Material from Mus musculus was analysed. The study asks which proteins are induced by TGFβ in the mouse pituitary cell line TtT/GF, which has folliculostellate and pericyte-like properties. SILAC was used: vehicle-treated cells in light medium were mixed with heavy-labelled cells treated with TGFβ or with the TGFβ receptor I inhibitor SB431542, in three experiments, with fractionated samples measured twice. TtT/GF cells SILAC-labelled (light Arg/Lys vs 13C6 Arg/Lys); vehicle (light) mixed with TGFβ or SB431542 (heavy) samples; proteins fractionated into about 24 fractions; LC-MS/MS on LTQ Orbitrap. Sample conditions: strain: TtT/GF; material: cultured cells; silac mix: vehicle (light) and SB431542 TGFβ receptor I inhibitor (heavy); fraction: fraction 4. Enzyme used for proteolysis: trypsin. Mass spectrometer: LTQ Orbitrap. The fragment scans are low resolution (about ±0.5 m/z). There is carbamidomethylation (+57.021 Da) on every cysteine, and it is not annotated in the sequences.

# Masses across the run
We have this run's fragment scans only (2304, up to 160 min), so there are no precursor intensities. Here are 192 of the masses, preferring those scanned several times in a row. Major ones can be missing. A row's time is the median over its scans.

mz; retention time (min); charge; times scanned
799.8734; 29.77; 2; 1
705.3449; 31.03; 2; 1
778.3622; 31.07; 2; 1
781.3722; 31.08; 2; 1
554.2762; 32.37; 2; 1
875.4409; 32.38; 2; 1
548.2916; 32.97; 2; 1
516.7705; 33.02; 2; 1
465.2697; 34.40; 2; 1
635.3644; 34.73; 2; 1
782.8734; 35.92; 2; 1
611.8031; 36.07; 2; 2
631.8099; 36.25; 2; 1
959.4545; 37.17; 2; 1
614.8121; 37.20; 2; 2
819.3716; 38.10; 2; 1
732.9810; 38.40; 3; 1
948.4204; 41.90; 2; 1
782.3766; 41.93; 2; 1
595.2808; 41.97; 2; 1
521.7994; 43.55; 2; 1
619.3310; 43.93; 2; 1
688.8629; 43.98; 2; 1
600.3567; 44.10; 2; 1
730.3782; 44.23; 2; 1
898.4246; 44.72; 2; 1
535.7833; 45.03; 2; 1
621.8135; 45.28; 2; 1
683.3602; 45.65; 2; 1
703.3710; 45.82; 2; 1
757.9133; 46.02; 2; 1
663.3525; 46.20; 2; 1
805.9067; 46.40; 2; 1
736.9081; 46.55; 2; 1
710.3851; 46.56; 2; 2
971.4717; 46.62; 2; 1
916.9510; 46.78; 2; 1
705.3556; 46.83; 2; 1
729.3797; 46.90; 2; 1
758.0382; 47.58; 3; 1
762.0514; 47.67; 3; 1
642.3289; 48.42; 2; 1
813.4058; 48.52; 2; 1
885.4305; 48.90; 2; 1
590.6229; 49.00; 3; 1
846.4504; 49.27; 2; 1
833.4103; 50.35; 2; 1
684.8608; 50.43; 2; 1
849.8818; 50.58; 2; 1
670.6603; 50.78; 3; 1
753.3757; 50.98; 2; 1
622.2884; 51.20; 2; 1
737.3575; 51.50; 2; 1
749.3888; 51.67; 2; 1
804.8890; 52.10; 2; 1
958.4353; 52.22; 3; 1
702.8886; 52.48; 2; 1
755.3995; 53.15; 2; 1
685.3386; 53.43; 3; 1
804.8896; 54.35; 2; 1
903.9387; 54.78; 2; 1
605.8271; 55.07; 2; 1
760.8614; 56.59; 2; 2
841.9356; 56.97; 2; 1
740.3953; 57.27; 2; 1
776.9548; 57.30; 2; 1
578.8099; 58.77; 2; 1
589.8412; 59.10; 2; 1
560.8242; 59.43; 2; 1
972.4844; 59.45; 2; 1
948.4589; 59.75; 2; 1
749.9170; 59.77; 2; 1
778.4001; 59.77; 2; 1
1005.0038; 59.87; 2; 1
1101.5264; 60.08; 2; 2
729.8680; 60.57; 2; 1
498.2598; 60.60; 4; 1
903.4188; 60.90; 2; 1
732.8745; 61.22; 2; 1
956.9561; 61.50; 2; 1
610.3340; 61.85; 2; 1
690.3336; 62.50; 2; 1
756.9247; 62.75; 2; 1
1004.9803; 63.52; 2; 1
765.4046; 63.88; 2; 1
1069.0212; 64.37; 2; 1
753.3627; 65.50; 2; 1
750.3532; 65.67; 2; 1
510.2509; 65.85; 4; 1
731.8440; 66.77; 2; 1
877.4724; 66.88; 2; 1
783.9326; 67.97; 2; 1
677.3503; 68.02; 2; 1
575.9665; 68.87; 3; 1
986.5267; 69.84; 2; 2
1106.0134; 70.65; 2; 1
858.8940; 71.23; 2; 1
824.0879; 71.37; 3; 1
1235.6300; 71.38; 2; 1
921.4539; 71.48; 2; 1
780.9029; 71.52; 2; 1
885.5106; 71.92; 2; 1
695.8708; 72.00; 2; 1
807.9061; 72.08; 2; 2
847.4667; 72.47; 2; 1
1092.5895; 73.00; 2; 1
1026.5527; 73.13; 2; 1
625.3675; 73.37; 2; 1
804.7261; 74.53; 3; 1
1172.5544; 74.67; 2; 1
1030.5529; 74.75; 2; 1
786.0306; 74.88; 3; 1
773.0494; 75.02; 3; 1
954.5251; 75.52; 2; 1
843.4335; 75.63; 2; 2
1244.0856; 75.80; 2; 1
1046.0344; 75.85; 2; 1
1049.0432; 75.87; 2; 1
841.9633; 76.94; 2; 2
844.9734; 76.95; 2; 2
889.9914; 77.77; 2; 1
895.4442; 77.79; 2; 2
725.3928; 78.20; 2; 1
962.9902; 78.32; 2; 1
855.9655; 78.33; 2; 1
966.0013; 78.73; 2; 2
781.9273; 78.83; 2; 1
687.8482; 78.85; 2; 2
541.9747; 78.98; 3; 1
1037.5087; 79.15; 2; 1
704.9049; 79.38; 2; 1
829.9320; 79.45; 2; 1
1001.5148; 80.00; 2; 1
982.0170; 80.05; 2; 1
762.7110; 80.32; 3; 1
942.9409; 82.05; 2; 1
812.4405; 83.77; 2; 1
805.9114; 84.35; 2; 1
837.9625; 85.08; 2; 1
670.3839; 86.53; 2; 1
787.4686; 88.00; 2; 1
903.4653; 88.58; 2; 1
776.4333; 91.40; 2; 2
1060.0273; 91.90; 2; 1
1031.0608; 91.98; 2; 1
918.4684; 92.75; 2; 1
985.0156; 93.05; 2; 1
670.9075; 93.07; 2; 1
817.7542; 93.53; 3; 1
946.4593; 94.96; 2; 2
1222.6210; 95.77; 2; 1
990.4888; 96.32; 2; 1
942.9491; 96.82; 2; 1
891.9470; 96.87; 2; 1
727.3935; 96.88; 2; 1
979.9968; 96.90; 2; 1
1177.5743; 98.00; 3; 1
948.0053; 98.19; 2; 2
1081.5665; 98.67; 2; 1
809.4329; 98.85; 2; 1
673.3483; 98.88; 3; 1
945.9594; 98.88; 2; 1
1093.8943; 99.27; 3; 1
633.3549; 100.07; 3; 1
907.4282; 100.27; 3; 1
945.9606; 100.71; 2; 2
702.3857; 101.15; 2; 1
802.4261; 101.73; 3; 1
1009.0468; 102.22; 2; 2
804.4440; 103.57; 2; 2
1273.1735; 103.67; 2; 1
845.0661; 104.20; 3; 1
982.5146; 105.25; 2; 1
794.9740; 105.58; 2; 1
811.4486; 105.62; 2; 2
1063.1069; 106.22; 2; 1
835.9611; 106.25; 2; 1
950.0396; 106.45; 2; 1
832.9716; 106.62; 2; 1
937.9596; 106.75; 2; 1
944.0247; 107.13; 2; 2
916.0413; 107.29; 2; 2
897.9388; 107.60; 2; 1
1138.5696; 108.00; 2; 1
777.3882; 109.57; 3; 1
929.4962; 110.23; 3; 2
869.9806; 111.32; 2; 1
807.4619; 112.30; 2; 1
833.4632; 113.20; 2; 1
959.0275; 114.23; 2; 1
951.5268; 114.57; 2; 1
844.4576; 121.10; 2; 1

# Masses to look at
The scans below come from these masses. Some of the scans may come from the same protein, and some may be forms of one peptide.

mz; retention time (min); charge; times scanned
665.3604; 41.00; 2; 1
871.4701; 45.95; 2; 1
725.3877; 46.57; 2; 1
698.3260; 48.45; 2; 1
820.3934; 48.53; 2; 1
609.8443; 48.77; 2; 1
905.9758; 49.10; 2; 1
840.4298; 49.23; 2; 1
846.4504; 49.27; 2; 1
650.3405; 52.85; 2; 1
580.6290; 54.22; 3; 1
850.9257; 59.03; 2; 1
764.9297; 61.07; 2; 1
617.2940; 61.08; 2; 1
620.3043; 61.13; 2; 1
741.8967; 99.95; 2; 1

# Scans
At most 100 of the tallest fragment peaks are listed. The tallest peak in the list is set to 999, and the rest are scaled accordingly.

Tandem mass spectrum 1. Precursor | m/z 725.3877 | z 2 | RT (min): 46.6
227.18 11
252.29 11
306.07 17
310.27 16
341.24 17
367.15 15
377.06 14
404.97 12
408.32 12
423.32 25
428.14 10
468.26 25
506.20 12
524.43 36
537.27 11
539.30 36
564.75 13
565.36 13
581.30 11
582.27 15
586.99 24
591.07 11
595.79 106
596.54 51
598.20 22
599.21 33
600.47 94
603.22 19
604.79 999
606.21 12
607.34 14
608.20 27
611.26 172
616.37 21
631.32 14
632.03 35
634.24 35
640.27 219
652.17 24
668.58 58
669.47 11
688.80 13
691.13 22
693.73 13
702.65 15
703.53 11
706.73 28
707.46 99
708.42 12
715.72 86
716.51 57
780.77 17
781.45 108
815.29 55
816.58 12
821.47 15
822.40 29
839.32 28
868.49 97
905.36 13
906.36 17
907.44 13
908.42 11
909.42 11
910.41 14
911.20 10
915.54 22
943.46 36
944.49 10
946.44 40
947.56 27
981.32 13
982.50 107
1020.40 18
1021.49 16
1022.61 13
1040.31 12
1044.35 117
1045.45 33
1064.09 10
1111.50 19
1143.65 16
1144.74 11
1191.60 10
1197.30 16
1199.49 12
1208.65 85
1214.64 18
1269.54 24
Matched peaks: y11^2+ 604.79, y12^2+ 640.27, y5 611.26, y7 781.45, y9 982.50, y11-H2O^2+ 595.79, y6-NH3 707.46, y8 868.49, y11 1208.65, y4 524.43, b9-NH3 822.40, b9 839.32, y3 423.32, b5 468.26, b13 1269.54
Rank 1: LGAPENSGISTLER[+6.0201] - very strong
Source protein: FERM, ARHGEF and pleckstrin domain-containing protein 1 (Farp1, F8VPU2)

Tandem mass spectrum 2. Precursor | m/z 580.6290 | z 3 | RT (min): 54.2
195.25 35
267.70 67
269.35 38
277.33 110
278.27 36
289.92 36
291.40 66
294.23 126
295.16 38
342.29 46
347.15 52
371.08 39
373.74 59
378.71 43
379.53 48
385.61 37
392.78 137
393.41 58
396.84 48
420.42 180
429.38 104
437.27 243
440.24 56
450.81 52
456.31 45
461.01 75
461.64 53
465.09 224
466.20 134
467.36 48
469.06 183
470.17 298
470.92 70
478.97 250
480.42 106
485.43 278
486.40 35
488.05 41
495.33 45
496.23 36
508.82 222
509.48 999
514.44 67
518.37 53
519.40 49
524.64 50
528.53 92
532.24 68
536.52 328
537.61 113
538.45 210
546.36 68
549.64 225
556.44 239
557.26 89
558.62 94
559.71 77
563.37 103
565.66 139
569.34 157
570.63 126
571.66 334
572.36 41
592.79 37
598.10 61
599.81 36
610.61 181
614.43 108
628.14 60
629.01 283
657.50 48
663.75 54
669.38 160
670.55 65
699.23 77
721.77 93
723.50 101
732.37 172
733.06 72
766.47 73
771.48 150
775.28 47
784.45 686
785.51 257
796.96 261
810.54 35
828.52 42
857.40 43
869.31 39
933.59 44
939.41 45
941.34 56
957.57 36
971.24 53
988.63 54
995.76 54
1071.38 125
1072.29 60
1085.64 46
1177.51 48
Matched peaks: y7 784.45, b9^2+ 536.52, y4 485.43, y14^2+ 796.96, y7 13C 785.51, b8^2+ 478.97, y5 556.44, y5-H2O 538.45, b7-H2O^2+ 420.42, y13^2+ 732.37, y6 669.38, y7^2+ 392.78, b9 1071.38, b2 277.33, a5 614.43, b7^2+ 429.38, y13-H2O^2+ 723.50, y5 13C 557.26, y6 13C 670.55, b9 13C 1072.29, b7 857.40, b10^2+ 592.79, y4 13C 486.40
Rank 1: FEEHVQSVDIAAFNK[+6.0201] - very strong
Source protein: a variant or close relative of Elongation factor 1-delta (Eef1d, P57776)

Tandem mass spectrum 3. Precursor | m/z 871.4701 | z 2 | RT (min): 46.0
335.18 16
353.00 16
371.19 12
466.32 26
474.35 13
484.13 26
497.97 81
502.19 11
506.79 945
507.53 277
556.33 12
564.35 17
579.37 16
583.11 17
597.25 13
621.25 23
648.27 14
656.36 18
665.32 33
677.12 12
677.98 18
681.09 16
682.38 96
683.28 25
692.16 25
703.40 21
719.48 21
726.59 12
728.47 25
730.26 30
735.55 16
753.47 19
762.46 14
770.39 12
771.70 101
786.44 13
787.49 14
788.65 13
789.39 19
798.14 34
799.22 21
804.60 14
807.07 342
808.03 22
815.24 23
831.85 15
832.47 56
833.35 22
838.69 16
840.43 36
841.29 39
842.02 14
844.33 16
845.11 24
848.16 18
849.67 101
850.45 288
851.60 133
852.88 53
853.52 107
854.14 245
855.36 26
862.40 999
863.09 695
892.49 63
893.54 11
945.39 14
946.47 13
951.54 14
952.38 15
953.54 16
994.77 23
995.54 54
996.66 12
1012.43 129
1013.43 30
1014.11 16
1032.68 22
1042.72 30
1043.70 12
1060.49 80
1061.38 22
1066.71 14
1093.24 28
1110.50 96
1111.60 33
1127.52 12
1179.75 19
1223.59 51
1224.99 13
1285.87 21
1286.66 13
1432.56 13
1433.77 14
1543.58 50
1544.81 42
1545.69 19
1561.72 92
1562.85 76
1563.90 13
Matched peaks: precursor-H2O^2+ 862.40, y8^2+ 506.79, y14^2+ 807.07, y7 850.45, y7 13C 851.60, y8 1012.43, y13^2+ 771.70, y5 682.38, y9-NH3 1110.50, b14 1561.72, y8-H2O^2+ 497.97, b10 1060.49, b14 13C 1562.85, b8 892.49, y7-H2O 832.47, y8-NH3 995.54, y10-NH3 1223.59, y5-NH3 665.32, y9-NH3 13C 1111.60, b7 730.26, y8 13C 1013.43, b5-H2O 484.13, y5 13C 683.28, b10 13C 1061.38, y8-NH3 13C 996.66, b8 13C 893.54
Rank 1: EASTLIDR[+6.0201]PAPQFER[+6.0201] - very strong
Source protein: Band 4.1-like protein 2 (Epb41l2, O70318)

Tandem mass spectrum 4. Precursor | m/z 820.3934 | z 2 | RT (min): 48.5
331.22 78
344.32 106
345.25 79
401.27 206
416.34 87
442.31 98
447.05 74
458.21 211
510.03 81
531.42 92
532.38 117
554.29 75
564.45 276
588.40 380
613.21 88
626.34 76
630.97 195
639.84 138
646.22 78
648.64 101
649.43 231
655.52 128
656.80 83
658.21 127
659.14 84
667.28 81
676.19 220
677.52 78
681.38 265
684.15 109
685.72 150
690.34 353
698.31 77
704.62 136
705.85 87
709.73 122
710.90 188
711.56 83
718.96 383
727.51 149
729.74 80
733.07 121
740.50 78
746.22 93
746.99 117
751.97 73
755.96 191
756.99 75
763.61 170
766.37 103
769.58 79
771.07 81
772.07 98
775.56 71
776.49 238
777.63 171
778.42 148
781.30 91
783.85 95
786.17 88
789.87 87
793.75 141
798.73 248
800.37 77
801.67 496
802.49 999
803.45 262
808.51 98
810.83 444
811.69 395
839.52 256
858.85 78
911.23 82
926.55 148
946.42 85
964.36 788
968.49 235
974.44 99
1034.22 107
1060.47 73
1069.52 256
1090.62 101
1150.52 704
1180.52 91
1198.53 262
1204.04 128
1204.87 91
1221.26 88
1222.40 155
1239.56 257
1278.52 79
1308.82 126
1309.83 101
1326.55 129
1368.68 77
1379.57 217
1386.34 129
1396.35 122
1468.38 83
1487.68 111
Matched peaks: y11-H2O^2+ 718.96, y4 564.45, y9 1198.53, b10 1239.56, y8 1069.52, y6 839.52, y7 968.49, y3 401.27, y10 1326.55, b12 1487.68, b4 442.31, b11-H2O 1368.68, b5-NH3 554.29
Rank 1: ANQQETEQFYFTK[+6.0201] - very strong
Source protein: SLIT-ROBO Rho GTPase-activating protein 2 (Srgap2, Q91Z67)

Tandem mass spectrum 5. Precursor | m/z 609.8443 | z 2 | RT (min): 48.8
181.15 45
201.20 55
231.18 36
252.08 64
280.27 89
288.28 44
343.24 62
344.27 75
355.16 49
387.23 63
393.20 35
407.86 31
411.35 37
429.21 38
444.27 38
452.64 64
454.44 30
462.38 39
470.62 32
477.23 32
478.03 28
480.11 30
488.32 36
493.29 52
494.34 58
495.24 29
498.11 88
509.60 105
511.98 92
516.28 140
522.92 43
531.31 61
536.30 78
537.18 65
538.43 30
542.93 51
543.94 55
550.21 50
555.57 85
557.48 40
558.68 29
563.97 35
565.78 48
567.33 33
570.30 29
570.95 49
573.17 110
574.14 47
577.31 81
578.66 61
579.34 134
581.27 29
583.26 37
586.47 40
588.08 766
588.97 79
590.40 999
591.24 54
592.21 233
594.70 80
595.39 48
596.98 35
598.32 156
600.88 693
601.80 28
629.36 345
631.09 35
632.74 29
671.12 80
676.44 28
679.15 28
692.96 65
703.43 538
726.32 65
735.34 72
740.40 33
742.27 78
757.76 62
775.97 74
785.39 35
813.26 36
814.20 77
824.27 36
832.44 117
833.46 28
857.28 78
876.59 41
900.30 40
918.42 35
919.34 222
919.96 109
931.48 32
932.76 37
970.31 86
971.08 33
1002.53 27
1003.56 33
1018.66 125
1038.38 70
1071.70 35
Matched peaks: y5 590.40, precursor-H2O^2+ 600.88, y6 703.43, b6 629.36, b5 516.28, y9 1018.66, y7 832.44, y2 280.27, b7 726.32, b4 387.23, b2 201.20, y5 13C 591.24, y4 493.29, y1 181.15, y7 13C 833.46
Rank 1: AEVSELPNVVR[+6.0201] - very strong
Source protein: Glycine--tRNA ligase (Gars1, Q9CZD3)

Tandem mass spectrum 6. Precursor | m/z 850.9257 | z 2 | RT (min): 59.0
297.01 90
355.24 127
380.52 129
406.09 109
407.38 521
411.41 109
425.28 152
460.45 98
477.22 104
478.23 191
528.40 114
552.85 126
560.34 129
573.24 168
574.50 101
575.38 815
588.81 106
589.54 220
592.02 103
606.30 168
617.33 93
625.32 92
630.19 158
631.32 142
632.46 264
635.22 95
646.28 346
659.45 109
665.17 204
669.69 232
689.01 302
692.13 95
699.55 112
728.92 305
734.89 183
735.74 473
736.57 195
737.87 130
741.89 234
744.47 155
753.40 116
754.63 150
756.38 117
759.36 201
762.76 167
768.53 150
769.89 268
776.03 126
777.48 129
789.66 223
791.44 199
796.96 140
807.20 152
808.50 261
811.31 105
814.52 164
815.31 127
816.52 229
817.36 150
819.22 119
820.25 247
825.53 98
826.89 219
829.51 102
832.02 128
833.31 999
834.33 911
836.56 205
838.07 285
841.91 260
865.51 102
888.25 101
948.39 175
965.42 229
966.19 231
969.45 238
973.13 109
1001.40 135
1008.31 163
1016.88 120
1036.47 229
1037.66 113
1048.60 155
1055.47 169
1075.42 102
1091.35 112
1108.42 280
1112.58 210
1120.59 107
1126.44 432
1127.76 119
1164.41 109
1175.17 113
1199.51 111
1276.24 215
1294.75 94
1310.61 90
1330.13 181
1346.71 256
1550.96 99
Matched peaks: y5 575.38, y3 407.38, b9 1126.44, y12-H2O^2+ 728.92, precursor-H2O^2+ 841.91, y11 1346.71, y8 965.42, y9 1036.47, y7 836.56, y4 478.23, y8-NH3 or b8-H2O 948.39, y12^2+ 737.87, b3 355.24, y9 13C 1037.66, y10 1199.51, b7 865.51, b11 1294.75
Rank 1: LLQFYAETCPAPER[+6.0201] - very strong
Source protein: Unconventional myosin-Ic (Myo1c, Q9WTI7)

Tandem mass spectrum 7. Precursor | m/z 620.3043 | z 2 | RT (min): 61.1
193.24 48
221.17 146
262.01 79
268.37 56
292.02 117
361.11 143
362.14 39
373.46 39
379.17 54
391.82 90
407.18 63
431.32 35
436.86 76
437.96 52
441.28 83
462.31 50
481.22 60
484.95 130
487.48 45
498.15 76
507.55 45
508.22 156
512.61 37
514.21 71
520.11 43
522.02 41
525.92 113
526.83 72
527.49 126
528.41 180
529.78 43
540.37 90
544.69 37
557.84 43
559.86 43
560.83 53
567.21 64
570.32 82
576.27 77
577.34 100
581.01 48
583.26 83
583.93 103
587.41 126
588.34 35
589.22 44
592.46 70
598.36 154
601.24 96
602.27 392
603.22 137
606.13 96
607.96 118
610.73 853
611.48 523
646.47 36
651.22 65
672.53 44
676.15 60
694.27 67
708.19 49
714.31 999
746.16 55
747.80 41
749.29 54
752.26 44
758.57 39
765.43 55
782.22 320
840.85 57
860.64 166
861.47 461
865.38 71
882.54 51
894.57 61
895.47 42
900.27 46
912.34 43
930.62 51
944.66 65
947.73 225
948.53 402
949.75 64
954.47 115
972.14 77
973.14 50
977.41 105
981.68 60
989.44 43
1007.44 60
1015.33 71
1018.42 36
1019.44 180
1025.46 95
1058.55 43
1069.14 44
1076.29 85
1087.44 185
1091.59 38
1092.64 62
Matched peaks: y6 714.31, precursor-H2O^2+ 611.48, y7 861.47, y8 948.53, b10 1087.44, y4 528.41, y9 1019.44, b5-H2O 508.22, b2 221.17, b4-H2O 361.11, b3 292.02, b9-H2O 954.47, y10 1076.29, b6 583.26, b7-H2O 694.27, b4 379.17, y10-H2O 1058.55, b4-H2O 13C 362.14
Rank 1: YGASFGEFIDK[+6.0201] - very strong
Source protein: ATP synthase peripheral stalk subunit b, mitochondrial (Atp5pb, Q9CQQ7)

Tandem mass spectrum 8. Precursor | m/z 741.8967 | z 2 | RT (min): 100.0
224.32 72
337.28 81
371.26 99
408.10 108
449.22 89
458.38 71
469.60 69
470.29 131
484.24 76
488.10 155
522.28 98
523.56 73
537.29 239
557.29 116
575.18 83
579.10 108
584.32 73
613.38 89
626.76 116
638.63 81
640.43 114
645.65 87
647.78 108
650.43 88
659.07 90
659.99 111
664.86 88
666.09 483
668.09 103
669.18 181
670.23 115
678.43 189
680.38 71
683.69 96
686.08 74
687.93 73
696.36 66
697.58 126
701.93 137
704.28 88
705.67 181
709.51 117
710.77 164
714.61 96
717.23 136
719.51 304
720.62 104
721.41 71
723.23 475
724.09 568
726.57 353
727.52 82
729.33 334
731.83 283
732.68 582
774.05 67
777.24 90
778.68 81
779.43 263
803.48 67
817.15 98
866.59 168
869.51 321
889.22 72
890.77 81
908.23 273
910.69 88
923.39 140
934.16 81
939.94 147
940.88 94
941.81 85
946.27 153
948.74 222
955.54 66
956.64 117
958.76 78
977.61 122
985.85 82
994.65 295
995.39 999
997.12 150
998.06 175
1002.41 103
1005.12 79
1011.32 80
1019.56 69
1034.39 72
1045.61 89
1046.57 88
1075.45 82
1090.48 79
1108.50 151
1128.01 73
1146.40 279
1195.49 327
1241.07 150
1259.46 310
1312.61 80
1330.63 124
Matched peaks: y9 995.39, precursor-H2O^2+ 732.68, y6 666.09, y11 1195.49, b12 1259.46, b11 1146.40, y8 908.23, y7 779.43, y5 537.29, b5 488.10, b9 946.27, y10 1108.50, b13 1330.63, y4 408.10, y12^2+ 647.78, b7 704.28, b6 575.18, b10 1075.45, y10-H2O 1090.48, b7-H2O 686.08
Rank 1: GMVSLSEIEEALAK[+6.0201] - very strong
Source protein: Microtubule-associated protein 4 (Map4, P27546)

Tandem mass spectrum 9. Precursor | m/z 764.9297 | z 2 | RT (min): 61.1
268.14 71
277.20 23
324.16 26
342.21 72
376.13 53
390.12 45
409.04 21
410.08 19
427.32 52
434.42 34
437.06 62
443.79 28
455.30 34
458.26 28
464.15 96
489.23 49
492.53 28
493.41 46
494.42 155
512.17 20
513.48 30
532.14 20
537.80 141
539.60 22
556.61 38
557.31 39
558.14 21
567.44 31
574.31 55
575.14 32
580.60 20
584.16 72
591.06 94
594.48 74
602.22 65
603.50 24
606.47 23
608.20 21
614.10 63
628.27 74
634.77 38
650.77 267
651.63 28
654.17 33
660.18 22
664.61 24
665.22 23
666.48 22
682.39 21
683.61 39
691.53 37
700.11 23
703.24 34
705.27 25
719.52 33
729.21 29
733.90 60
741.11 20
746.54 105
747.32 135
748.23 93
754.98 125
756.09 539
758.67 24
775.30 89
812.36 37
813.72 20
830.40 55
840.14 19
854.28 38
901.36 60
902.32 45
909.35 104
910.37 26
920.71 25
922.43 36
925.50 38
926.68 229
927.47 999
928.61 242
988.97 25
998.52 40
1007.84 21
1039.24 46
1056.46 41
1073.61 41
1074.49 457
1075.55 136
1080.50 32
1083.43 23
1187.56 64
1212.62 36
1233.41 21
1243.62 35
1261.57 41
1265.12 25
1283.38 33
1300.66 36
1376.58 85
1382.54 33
Matched peaks: y8 927.47, precursor-H2O^2+ 756.09, y9 1074.49, y11^2+ 650.77, y8 13C 928.61, y9^2+ 537.80, y9 13C 1075.55, y8-H2O 909.35, y8^2+ 464.15, b12 1376.58, y5 628.27, b3 342.21, y2 268.14, b5 602.22, y10 1187.56, b8 901.36, a5 574.31, y7 830.40, a4 427.32, y9-H2O 1056.46, b11 1261.57, y7-H2O 812.36, y11 1300.66, b11-H2O 1243.62, b4 455.30, b3-H2O 324.16
Rank 1: EVLLFPAMK[+6.0201]PEDK[+6.0201] - very strong
Source protein: Lysine--tRNA ligase (Kars1, Q99MN1)

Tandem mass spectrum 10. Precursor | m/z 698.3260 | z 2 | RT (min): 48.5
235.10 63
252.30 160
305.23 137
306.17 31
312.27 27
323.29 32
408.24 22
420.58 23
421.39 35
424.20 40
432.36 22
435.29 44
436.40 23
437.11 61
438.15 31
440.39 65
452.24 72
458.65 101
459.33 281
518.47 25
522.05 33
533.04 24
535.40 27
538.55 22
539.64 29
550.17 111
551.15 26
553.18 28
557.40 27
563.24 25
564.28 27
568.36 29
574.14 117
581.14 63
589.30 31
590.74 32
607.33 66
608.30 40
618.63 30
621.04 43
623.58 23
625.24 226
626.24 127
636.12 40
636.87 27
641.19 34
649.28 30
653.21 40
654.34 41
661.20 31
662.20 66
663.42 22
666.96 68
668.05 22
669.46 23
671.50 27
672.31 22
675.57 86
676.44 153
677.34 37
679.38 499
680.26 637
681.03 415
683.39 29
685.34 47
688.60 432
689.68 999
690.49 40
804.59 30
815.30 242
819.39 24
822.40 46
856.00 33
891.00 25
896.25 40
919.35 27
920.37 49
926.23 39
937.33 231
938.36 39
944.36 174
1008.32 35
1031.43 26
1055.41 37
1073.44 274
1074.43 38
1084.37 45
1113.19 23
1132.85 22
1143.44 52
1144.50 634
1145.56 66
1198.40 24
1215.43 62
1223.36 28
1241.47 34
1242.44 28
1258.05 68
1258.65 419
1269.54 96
Matched peaks: precursor-H2O^2+ 689.68, y9 1144.50, y10 1258.65, y3 459.33, y8 1073.44, y6 815.30, b8 937.33, y7 944.36, b2 252.30, b6-H2O 676.44, b3-H2O 305.23, y4 574.14, b4 452.24, y9 13C 1145.56, b5 581.14, b2-NH3 235.10, b10 1215.43, b8-NH3 920.37, b7 822.40, b9 1084.37, a4 424.20, b8 13C 938.36, y8 13C 1074.43, y8-H2O 1055.41, y10-NH3 1241.47, y10-NH3 13C 1242.44, b8-H2O 919.35, y2 312.27, b5-H2O 563.24, b10-NH3 1198.40
Rank 1: HNAEELQDFMR[+6.0201] - very strong
Source protein: RNA polymerase II-associated protein 3 (Rpap3, Q9D706)

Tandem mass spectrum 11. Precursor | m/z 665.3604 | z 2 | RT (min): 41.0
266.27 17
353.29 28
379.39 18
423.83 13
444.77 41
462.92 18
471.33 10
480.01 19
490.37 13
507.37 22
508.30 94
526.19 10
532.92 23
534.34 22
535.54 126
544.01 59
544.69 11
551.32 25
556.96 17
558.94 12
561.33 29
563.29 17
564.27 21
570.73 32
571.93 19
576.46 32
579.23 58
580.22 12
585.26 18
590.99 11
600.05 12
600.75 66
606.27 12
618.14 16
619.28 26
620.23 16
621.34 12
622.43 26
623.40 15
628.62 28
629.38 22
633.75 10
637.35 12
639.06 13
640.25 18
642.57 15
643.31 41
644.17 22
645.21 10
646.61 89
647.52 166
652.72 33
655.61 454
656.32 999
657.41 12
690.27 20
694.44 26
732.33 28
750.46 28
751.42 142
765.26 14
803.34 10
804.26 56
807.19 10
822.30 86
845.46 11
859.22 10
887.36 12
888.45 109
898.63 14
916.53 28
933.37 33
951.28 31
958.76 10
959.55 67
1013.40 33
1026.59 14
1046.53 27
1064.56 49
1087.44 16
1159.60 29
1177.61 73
Matched peaks: precursor-H2O^2+ 656.32, y7 751.42, y10-H2O^2+ 535.54, y8 888.45, y4 508.30, b8 822.30, b11 1177.61, y9 959.55, y11^2+ 600.75, b5 579.23, b8-H2O 804.26, b10 1064.56, y8^2+ 444.77, b9-H2O 933.37, b9 951.28, b11-H2O 1159.60, b5-H2O 561.33, b3-H2O 353.29, b10-H2O 1046.53, y6 694.44, b6-NH3 619.28, a5 551.32, b7-NH3 690.27, b5 13C 580.22
Rank 1: ELQAHGADELLK[+6.0201] - very strong
Source protein: Actin-related protein 2/3 complex subunit 2 (Arpc2, Q9CVB6)

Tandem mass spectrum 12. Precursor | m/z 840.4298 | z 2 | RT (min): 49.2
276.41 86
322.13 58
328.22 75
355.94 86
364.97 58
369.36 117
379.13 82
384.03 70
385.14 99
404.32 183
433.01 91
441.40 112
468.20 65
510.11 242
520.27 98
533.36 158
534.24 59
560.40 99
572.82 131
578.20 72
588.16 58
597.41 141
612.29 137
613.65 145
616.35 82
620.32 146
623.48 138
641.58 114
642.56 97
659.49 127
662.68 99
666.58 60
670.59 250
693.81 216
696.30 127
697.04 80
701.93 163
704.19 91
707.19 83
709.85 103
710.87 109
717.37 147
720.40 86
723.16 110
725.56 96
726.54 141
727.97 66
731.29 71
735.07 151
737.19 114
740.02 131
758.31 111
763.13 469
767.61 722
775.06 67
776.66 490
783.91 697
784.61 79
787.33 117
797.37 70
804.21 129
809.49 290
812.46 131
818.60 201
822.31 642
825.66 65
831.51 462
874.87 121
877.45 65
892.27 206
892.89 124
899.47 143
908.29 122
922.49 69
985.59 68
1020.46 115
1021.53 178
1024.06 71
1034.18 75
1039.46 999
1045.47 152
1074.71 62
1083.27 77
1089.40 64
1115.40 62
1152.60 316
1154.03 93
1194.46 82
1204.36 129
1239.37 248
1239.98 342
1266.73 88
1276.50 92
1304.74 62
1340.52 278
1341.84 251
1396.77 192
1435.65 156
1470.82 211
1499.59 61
Matched peaks: y8 1039.46, b13^2+ 767.61, y13^2+ 783.91, y6 763.13, precursor-H2O^2+ 831.51, y10 1239.98, y9 1152.60, y11 1340.52, b5-H2O 510.11, y7 892.27, y3 404.32, y4 533.36, y10^2+ 620.32, b8-H2O 899.47, b4 441.40, y8^2+ 520.27, b11 1276.50, y4 13C 534.24, b3-H2O 322.13
Rank 1: LPETSLFETEETRK - very strong
Source protein: Lysine--tRNA ligase (Kars1, Q99MN1)

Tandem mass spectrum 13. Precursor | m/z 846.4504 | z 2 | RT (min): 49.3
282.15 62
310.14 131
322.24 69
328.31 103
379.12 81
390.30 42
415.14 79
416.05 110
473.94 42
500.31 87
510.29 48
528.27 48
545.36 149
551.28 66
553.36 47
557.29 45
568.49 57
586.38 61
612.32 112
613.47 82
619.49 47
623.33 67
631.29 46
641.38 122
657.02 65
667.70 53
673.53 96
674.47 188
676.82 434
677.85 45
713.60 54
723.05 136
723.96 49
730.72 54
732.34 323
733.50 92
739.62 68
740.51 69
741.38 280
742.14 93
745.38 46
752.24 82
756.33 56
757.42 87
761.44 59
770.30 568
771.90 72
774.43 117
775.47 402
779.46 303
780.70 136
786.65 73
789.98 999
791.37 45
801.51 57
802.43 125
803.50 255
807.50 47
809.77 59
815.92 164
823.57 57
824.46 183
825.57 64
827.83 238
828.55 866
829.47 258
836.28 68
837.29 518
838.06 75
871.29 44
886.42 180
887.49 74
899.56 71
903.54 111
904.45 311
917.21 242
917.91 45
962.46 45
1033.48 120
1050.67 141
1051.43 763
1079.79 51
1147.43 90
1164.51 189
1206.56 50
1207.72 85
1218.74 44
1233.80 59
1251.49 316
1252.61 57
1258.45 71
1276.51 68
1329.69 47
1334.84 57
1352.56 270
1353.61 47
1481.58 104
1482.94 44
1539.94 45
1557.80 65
Compared with scan 12, the neutral mass is about 12.04 Da heavier. The peaks in common include scan 12's b11. Shifted by that mass: scan 12's y3 to 416.05, y4 to 545.36, y6 to 775.47, y7 to 904.45, y8 to 1051.43.
Matched peaks: y13^2+ 789.98, y8 1051.43, b7-H2O or b13^2+ 770.30, precursor-H2O^2+ 837.29, y11^2+ 676.82, y6 775.47, y12-H2O^2+ 732.34, y10 1251.49, y7 904.45, y12^2+ 741.38, y11 1352.56, b8 917.21, y9 1164.51, y5 674.47, y7-H2O 886.42, y4 545.36, b6 641.38, y8-H2O 1033.48, y3 416.05, y12 1481.58, b10 1147.43, y6-H2O 757.42, a5 500.31, b11-H2O 1258.45, b3-H2O 322.24, b11 1276.51, b6-H2O 623.33, y10 13C 1252.61, b5-H2O 510.29, y11 13C 1353.61
Rank 1: LPETSLFETEETR[+6.0201]K[+6.0201] - very strong
Source protein: Lysine--tRNA ligase (Kars1, Q99MN1)

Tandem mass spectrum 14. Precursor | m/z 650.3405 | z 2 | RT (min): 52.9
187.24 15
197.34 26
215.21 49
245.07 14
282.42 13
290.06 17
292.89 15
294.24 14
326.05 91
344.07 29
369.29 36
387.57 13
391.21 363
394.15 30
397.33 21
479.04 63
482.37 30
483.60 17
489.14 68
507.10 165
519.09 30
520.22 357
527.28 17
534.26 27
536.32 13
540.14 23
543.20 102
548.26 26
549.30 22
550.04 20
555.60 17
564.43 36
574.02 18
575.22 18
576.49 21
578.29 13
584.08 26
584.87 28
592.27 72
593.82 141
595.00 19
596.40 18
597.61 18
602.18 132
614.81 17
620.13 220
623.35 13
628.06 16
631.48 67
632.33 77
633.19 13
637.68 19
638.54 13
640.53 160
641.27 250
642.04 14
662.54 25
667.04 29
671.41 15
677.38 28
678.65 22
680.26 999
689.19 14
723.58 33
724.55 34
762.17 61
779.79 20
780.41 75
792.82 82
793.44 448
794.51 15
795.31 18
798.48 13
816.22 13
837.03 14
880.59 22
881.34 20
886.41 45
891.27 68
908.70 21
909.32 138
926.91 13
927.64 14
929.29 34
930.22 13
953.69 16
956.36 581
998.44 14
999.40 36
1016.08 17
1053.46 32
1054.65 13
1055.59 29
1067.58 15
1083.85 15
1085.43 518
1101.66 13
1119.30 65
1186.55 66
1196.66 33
Matched peaks: y5 680.26, y7 956.36, y8 1085.43, y6 793.44, y3 391.21, y4 520.22, precursor-H2O^2+ 641.27, b5 620.13, b4 507.10, y9^2+ 593.82, b7 909.32, b5-H2O 602.18, y8^2+ 543.20, b3-H2O 326.05, b6 780.41, a5 592.27, b7-H2O 891.27, b4-H2O 489.14, y9 1186.55, b6-H2O 762.17, b3 344.07, y6^2+ 397.33, a7 881.34, y6 13C 794.51
Rank 1: ITEYLCEPLR[+6.0201] - very strong
Source protein: AP-1 complex subunit beta-1 (Ap1b1, O35643) (or a close relative)

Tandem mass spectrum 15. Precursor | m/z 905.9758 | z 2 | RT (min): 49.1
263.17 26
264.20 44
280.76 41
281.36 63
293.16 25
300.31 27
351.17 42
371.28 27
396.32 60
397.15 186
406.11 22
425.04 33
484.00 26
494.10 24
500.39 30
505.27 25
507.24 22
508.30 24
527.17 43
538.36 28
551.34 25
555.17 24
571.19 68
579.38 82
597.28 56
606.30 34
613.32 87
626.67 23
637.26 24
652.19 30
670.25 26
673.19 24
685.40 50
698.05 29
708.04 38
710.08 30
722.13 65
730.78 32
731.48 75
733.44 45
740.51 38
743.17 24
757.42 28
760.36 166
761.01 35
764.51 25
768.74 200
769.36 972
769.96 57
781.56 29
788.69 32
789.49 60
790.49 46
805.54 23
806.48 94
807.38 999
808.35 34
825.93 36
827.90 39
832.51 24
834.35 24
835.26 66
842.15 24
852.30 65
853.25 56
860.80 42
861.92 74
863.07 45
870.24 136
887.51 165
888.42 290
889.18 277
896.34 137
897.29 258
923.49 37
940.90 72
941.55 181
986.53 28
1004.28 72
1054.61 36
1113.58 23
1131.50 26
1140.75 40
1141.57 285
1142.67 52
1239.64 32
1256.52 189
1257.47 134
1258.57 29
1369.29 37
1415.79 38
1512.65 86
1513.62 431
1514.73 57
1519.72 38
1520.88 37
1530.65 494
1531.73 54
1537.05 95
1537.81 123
Matched peaks: y7 807.38, y14^2+ 769.36, b14 1530.65, b14-NH3 1513.62, y10 1141.57, y11 1256.52, y8 941.55, y14-H2O^2+ 760.36, b8 870.24, y11 13C 1257.47, y14 1537.81, b14-H2O 1512.65, b8-H2O 852.30, y3 396.32, b14-NH3 13C 1514.73, b14 13C 1531.73, y10 13C 1142.67, y2-NH3 264.20, a5 527.17, b13 1415.79, y14-H2O 1519.72, y8-H2O 923.49, y9 1054.61, y7 13C 808.35, y11-NH3 1239.64, b6-H2O 652.19, b7 757.42, b9-H2O 986.53, b3 371.28, y2-H2O 263.17, b6 670.25, b5 555.17, y4-H2O 507.24
Rank 1: CIPALDSLK[+6.0201]PANEDQK[+6.0201] - very strong
Source protein: 60 kDa heat shock protein, mitochondrial (Hspd1, P63038)

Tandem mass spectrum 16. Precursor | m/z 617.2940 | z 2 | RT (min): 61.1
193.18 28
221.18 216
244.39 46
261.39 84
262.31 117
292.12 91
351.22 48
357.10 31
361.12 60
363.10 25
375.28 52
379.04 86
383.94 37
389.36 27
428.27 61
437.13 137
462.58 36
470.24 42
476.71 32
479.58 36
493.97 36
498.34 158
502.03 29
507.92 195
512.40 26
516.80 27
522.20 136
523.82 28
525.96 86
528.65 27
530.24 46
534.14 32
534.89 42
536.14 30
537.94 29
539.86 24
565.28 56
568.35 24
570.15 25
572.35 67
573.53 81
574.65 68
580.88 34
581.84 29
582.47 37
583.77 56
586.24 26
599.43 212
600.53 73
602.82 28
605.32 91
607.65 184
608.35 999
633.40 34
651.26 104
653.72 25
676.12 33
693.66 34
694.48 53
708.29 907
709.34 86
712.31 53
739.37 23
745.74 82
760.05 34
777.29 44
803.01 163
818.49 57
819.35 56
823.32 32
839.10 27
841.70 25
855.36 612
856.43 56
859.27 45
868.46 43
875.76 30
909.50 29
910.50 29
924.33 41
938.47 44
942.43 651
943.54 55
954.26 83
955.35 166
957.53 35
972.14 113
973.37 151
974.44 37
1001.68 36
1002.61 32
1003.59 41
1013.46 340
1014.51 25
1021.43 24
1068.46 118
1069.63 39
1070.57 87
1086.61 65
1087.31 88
Compared with scan 7, this peptide measures about 6.02 Da lighter. Shared peaks include that scan's b2, b3, b4 and b10. Moved by the same mass: that scan's y4 to 522.20, y6 to 708.29, y7 to 855.36, y8 to 942.43, y9 to 1013.46.
Matched peaks: precursor-H2O^2+ 608.35, y6 708.29, y8 942.43, y7 855.36, y9 1013.46, b2 221.18, y9-H2O^2+ 498.34, y4 522.20, y5 651.26, b3 292.12, b10 1087.31, y10 1070.57, y6 13C 709.34, b4 379.04, b4-H2O 361.12, y7 13C 856.43, b6-H2O 565.28, y8 13C 943.54, b7 712.31, y3 375.28, b8 859.27, y9 13C 1014.51
Rank 1: YGASFGEFIDK - very strong
Source protein: ATP synthase peripheral stalk subunit b, mitochondrial (Atp5pb, Q9CQQ7)

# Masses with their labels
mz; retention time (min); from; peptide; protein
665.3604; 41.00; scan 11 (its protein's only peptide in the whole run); ELQAHGADELLK[+6.0201]; Arpc2 (rests on one peptide)
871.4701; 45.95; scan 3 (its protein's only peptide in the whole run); EASTLIDR[+6.0201]PAPQFER[+6.0201]; Epb41l2 (rests on one peptide)
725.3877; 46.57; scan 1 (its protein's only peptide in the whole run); LGAPENSGISTLER[+6.0201]; Farp1 (rests on one peptide)
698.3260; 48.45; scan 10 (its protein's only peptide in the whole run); HNAEELQDFMR[+6.0201]; Rpap3 (rests on one peptide)
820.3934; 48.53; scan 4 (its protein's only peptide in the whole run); ANQQETEQFYFTK[+6.0201]; Srgap2 (rests on one peptide)
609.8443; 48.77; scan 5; AEVSELPNVVR[+6.0201]; Gars1
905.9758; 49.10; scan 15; CIPALDSLK[+6.0201]PANEDQK[+6.0201]; Hspd1
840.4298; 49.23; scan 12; LPETSLFETEETRK; Kars1
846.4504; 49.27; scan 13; LPETSLFETEETR[+6.0201]K[+6.0201]; Kars1
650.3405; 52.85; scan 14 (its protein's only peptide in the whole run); ITEYLCEPLR[+6.0201]; Ap1b1 (or a close relative) (rests on one peptide)
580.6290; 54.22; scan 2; FEEHVQSVDIAAFNK[+6.0201]; a variant or close relative of Eef1d
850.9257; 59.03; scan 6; LLQFYAETCPAPER[+6.0201]; Myo1c
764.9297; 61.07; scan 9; EVLLFPAMK[+6.0201]PEDK[+6.0201]; Kars1
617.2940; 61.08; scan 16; YGASFGEFIDK; Atp5pb
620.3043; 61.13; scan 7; YGASFGEFIDK[+6.0201]; Atp5pb
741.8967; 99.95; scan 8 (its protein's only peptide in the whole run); GMVSLSEIEEALAK[+6.0201]; Map4 (rests on one peptide)

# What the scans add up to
- Scans 9, 12 and 13: 2 peptides of Lysine--tRNA ligase (Kars1, Q99MN1). These scans cover residues 406-419 and 564-576 of its 595 residues.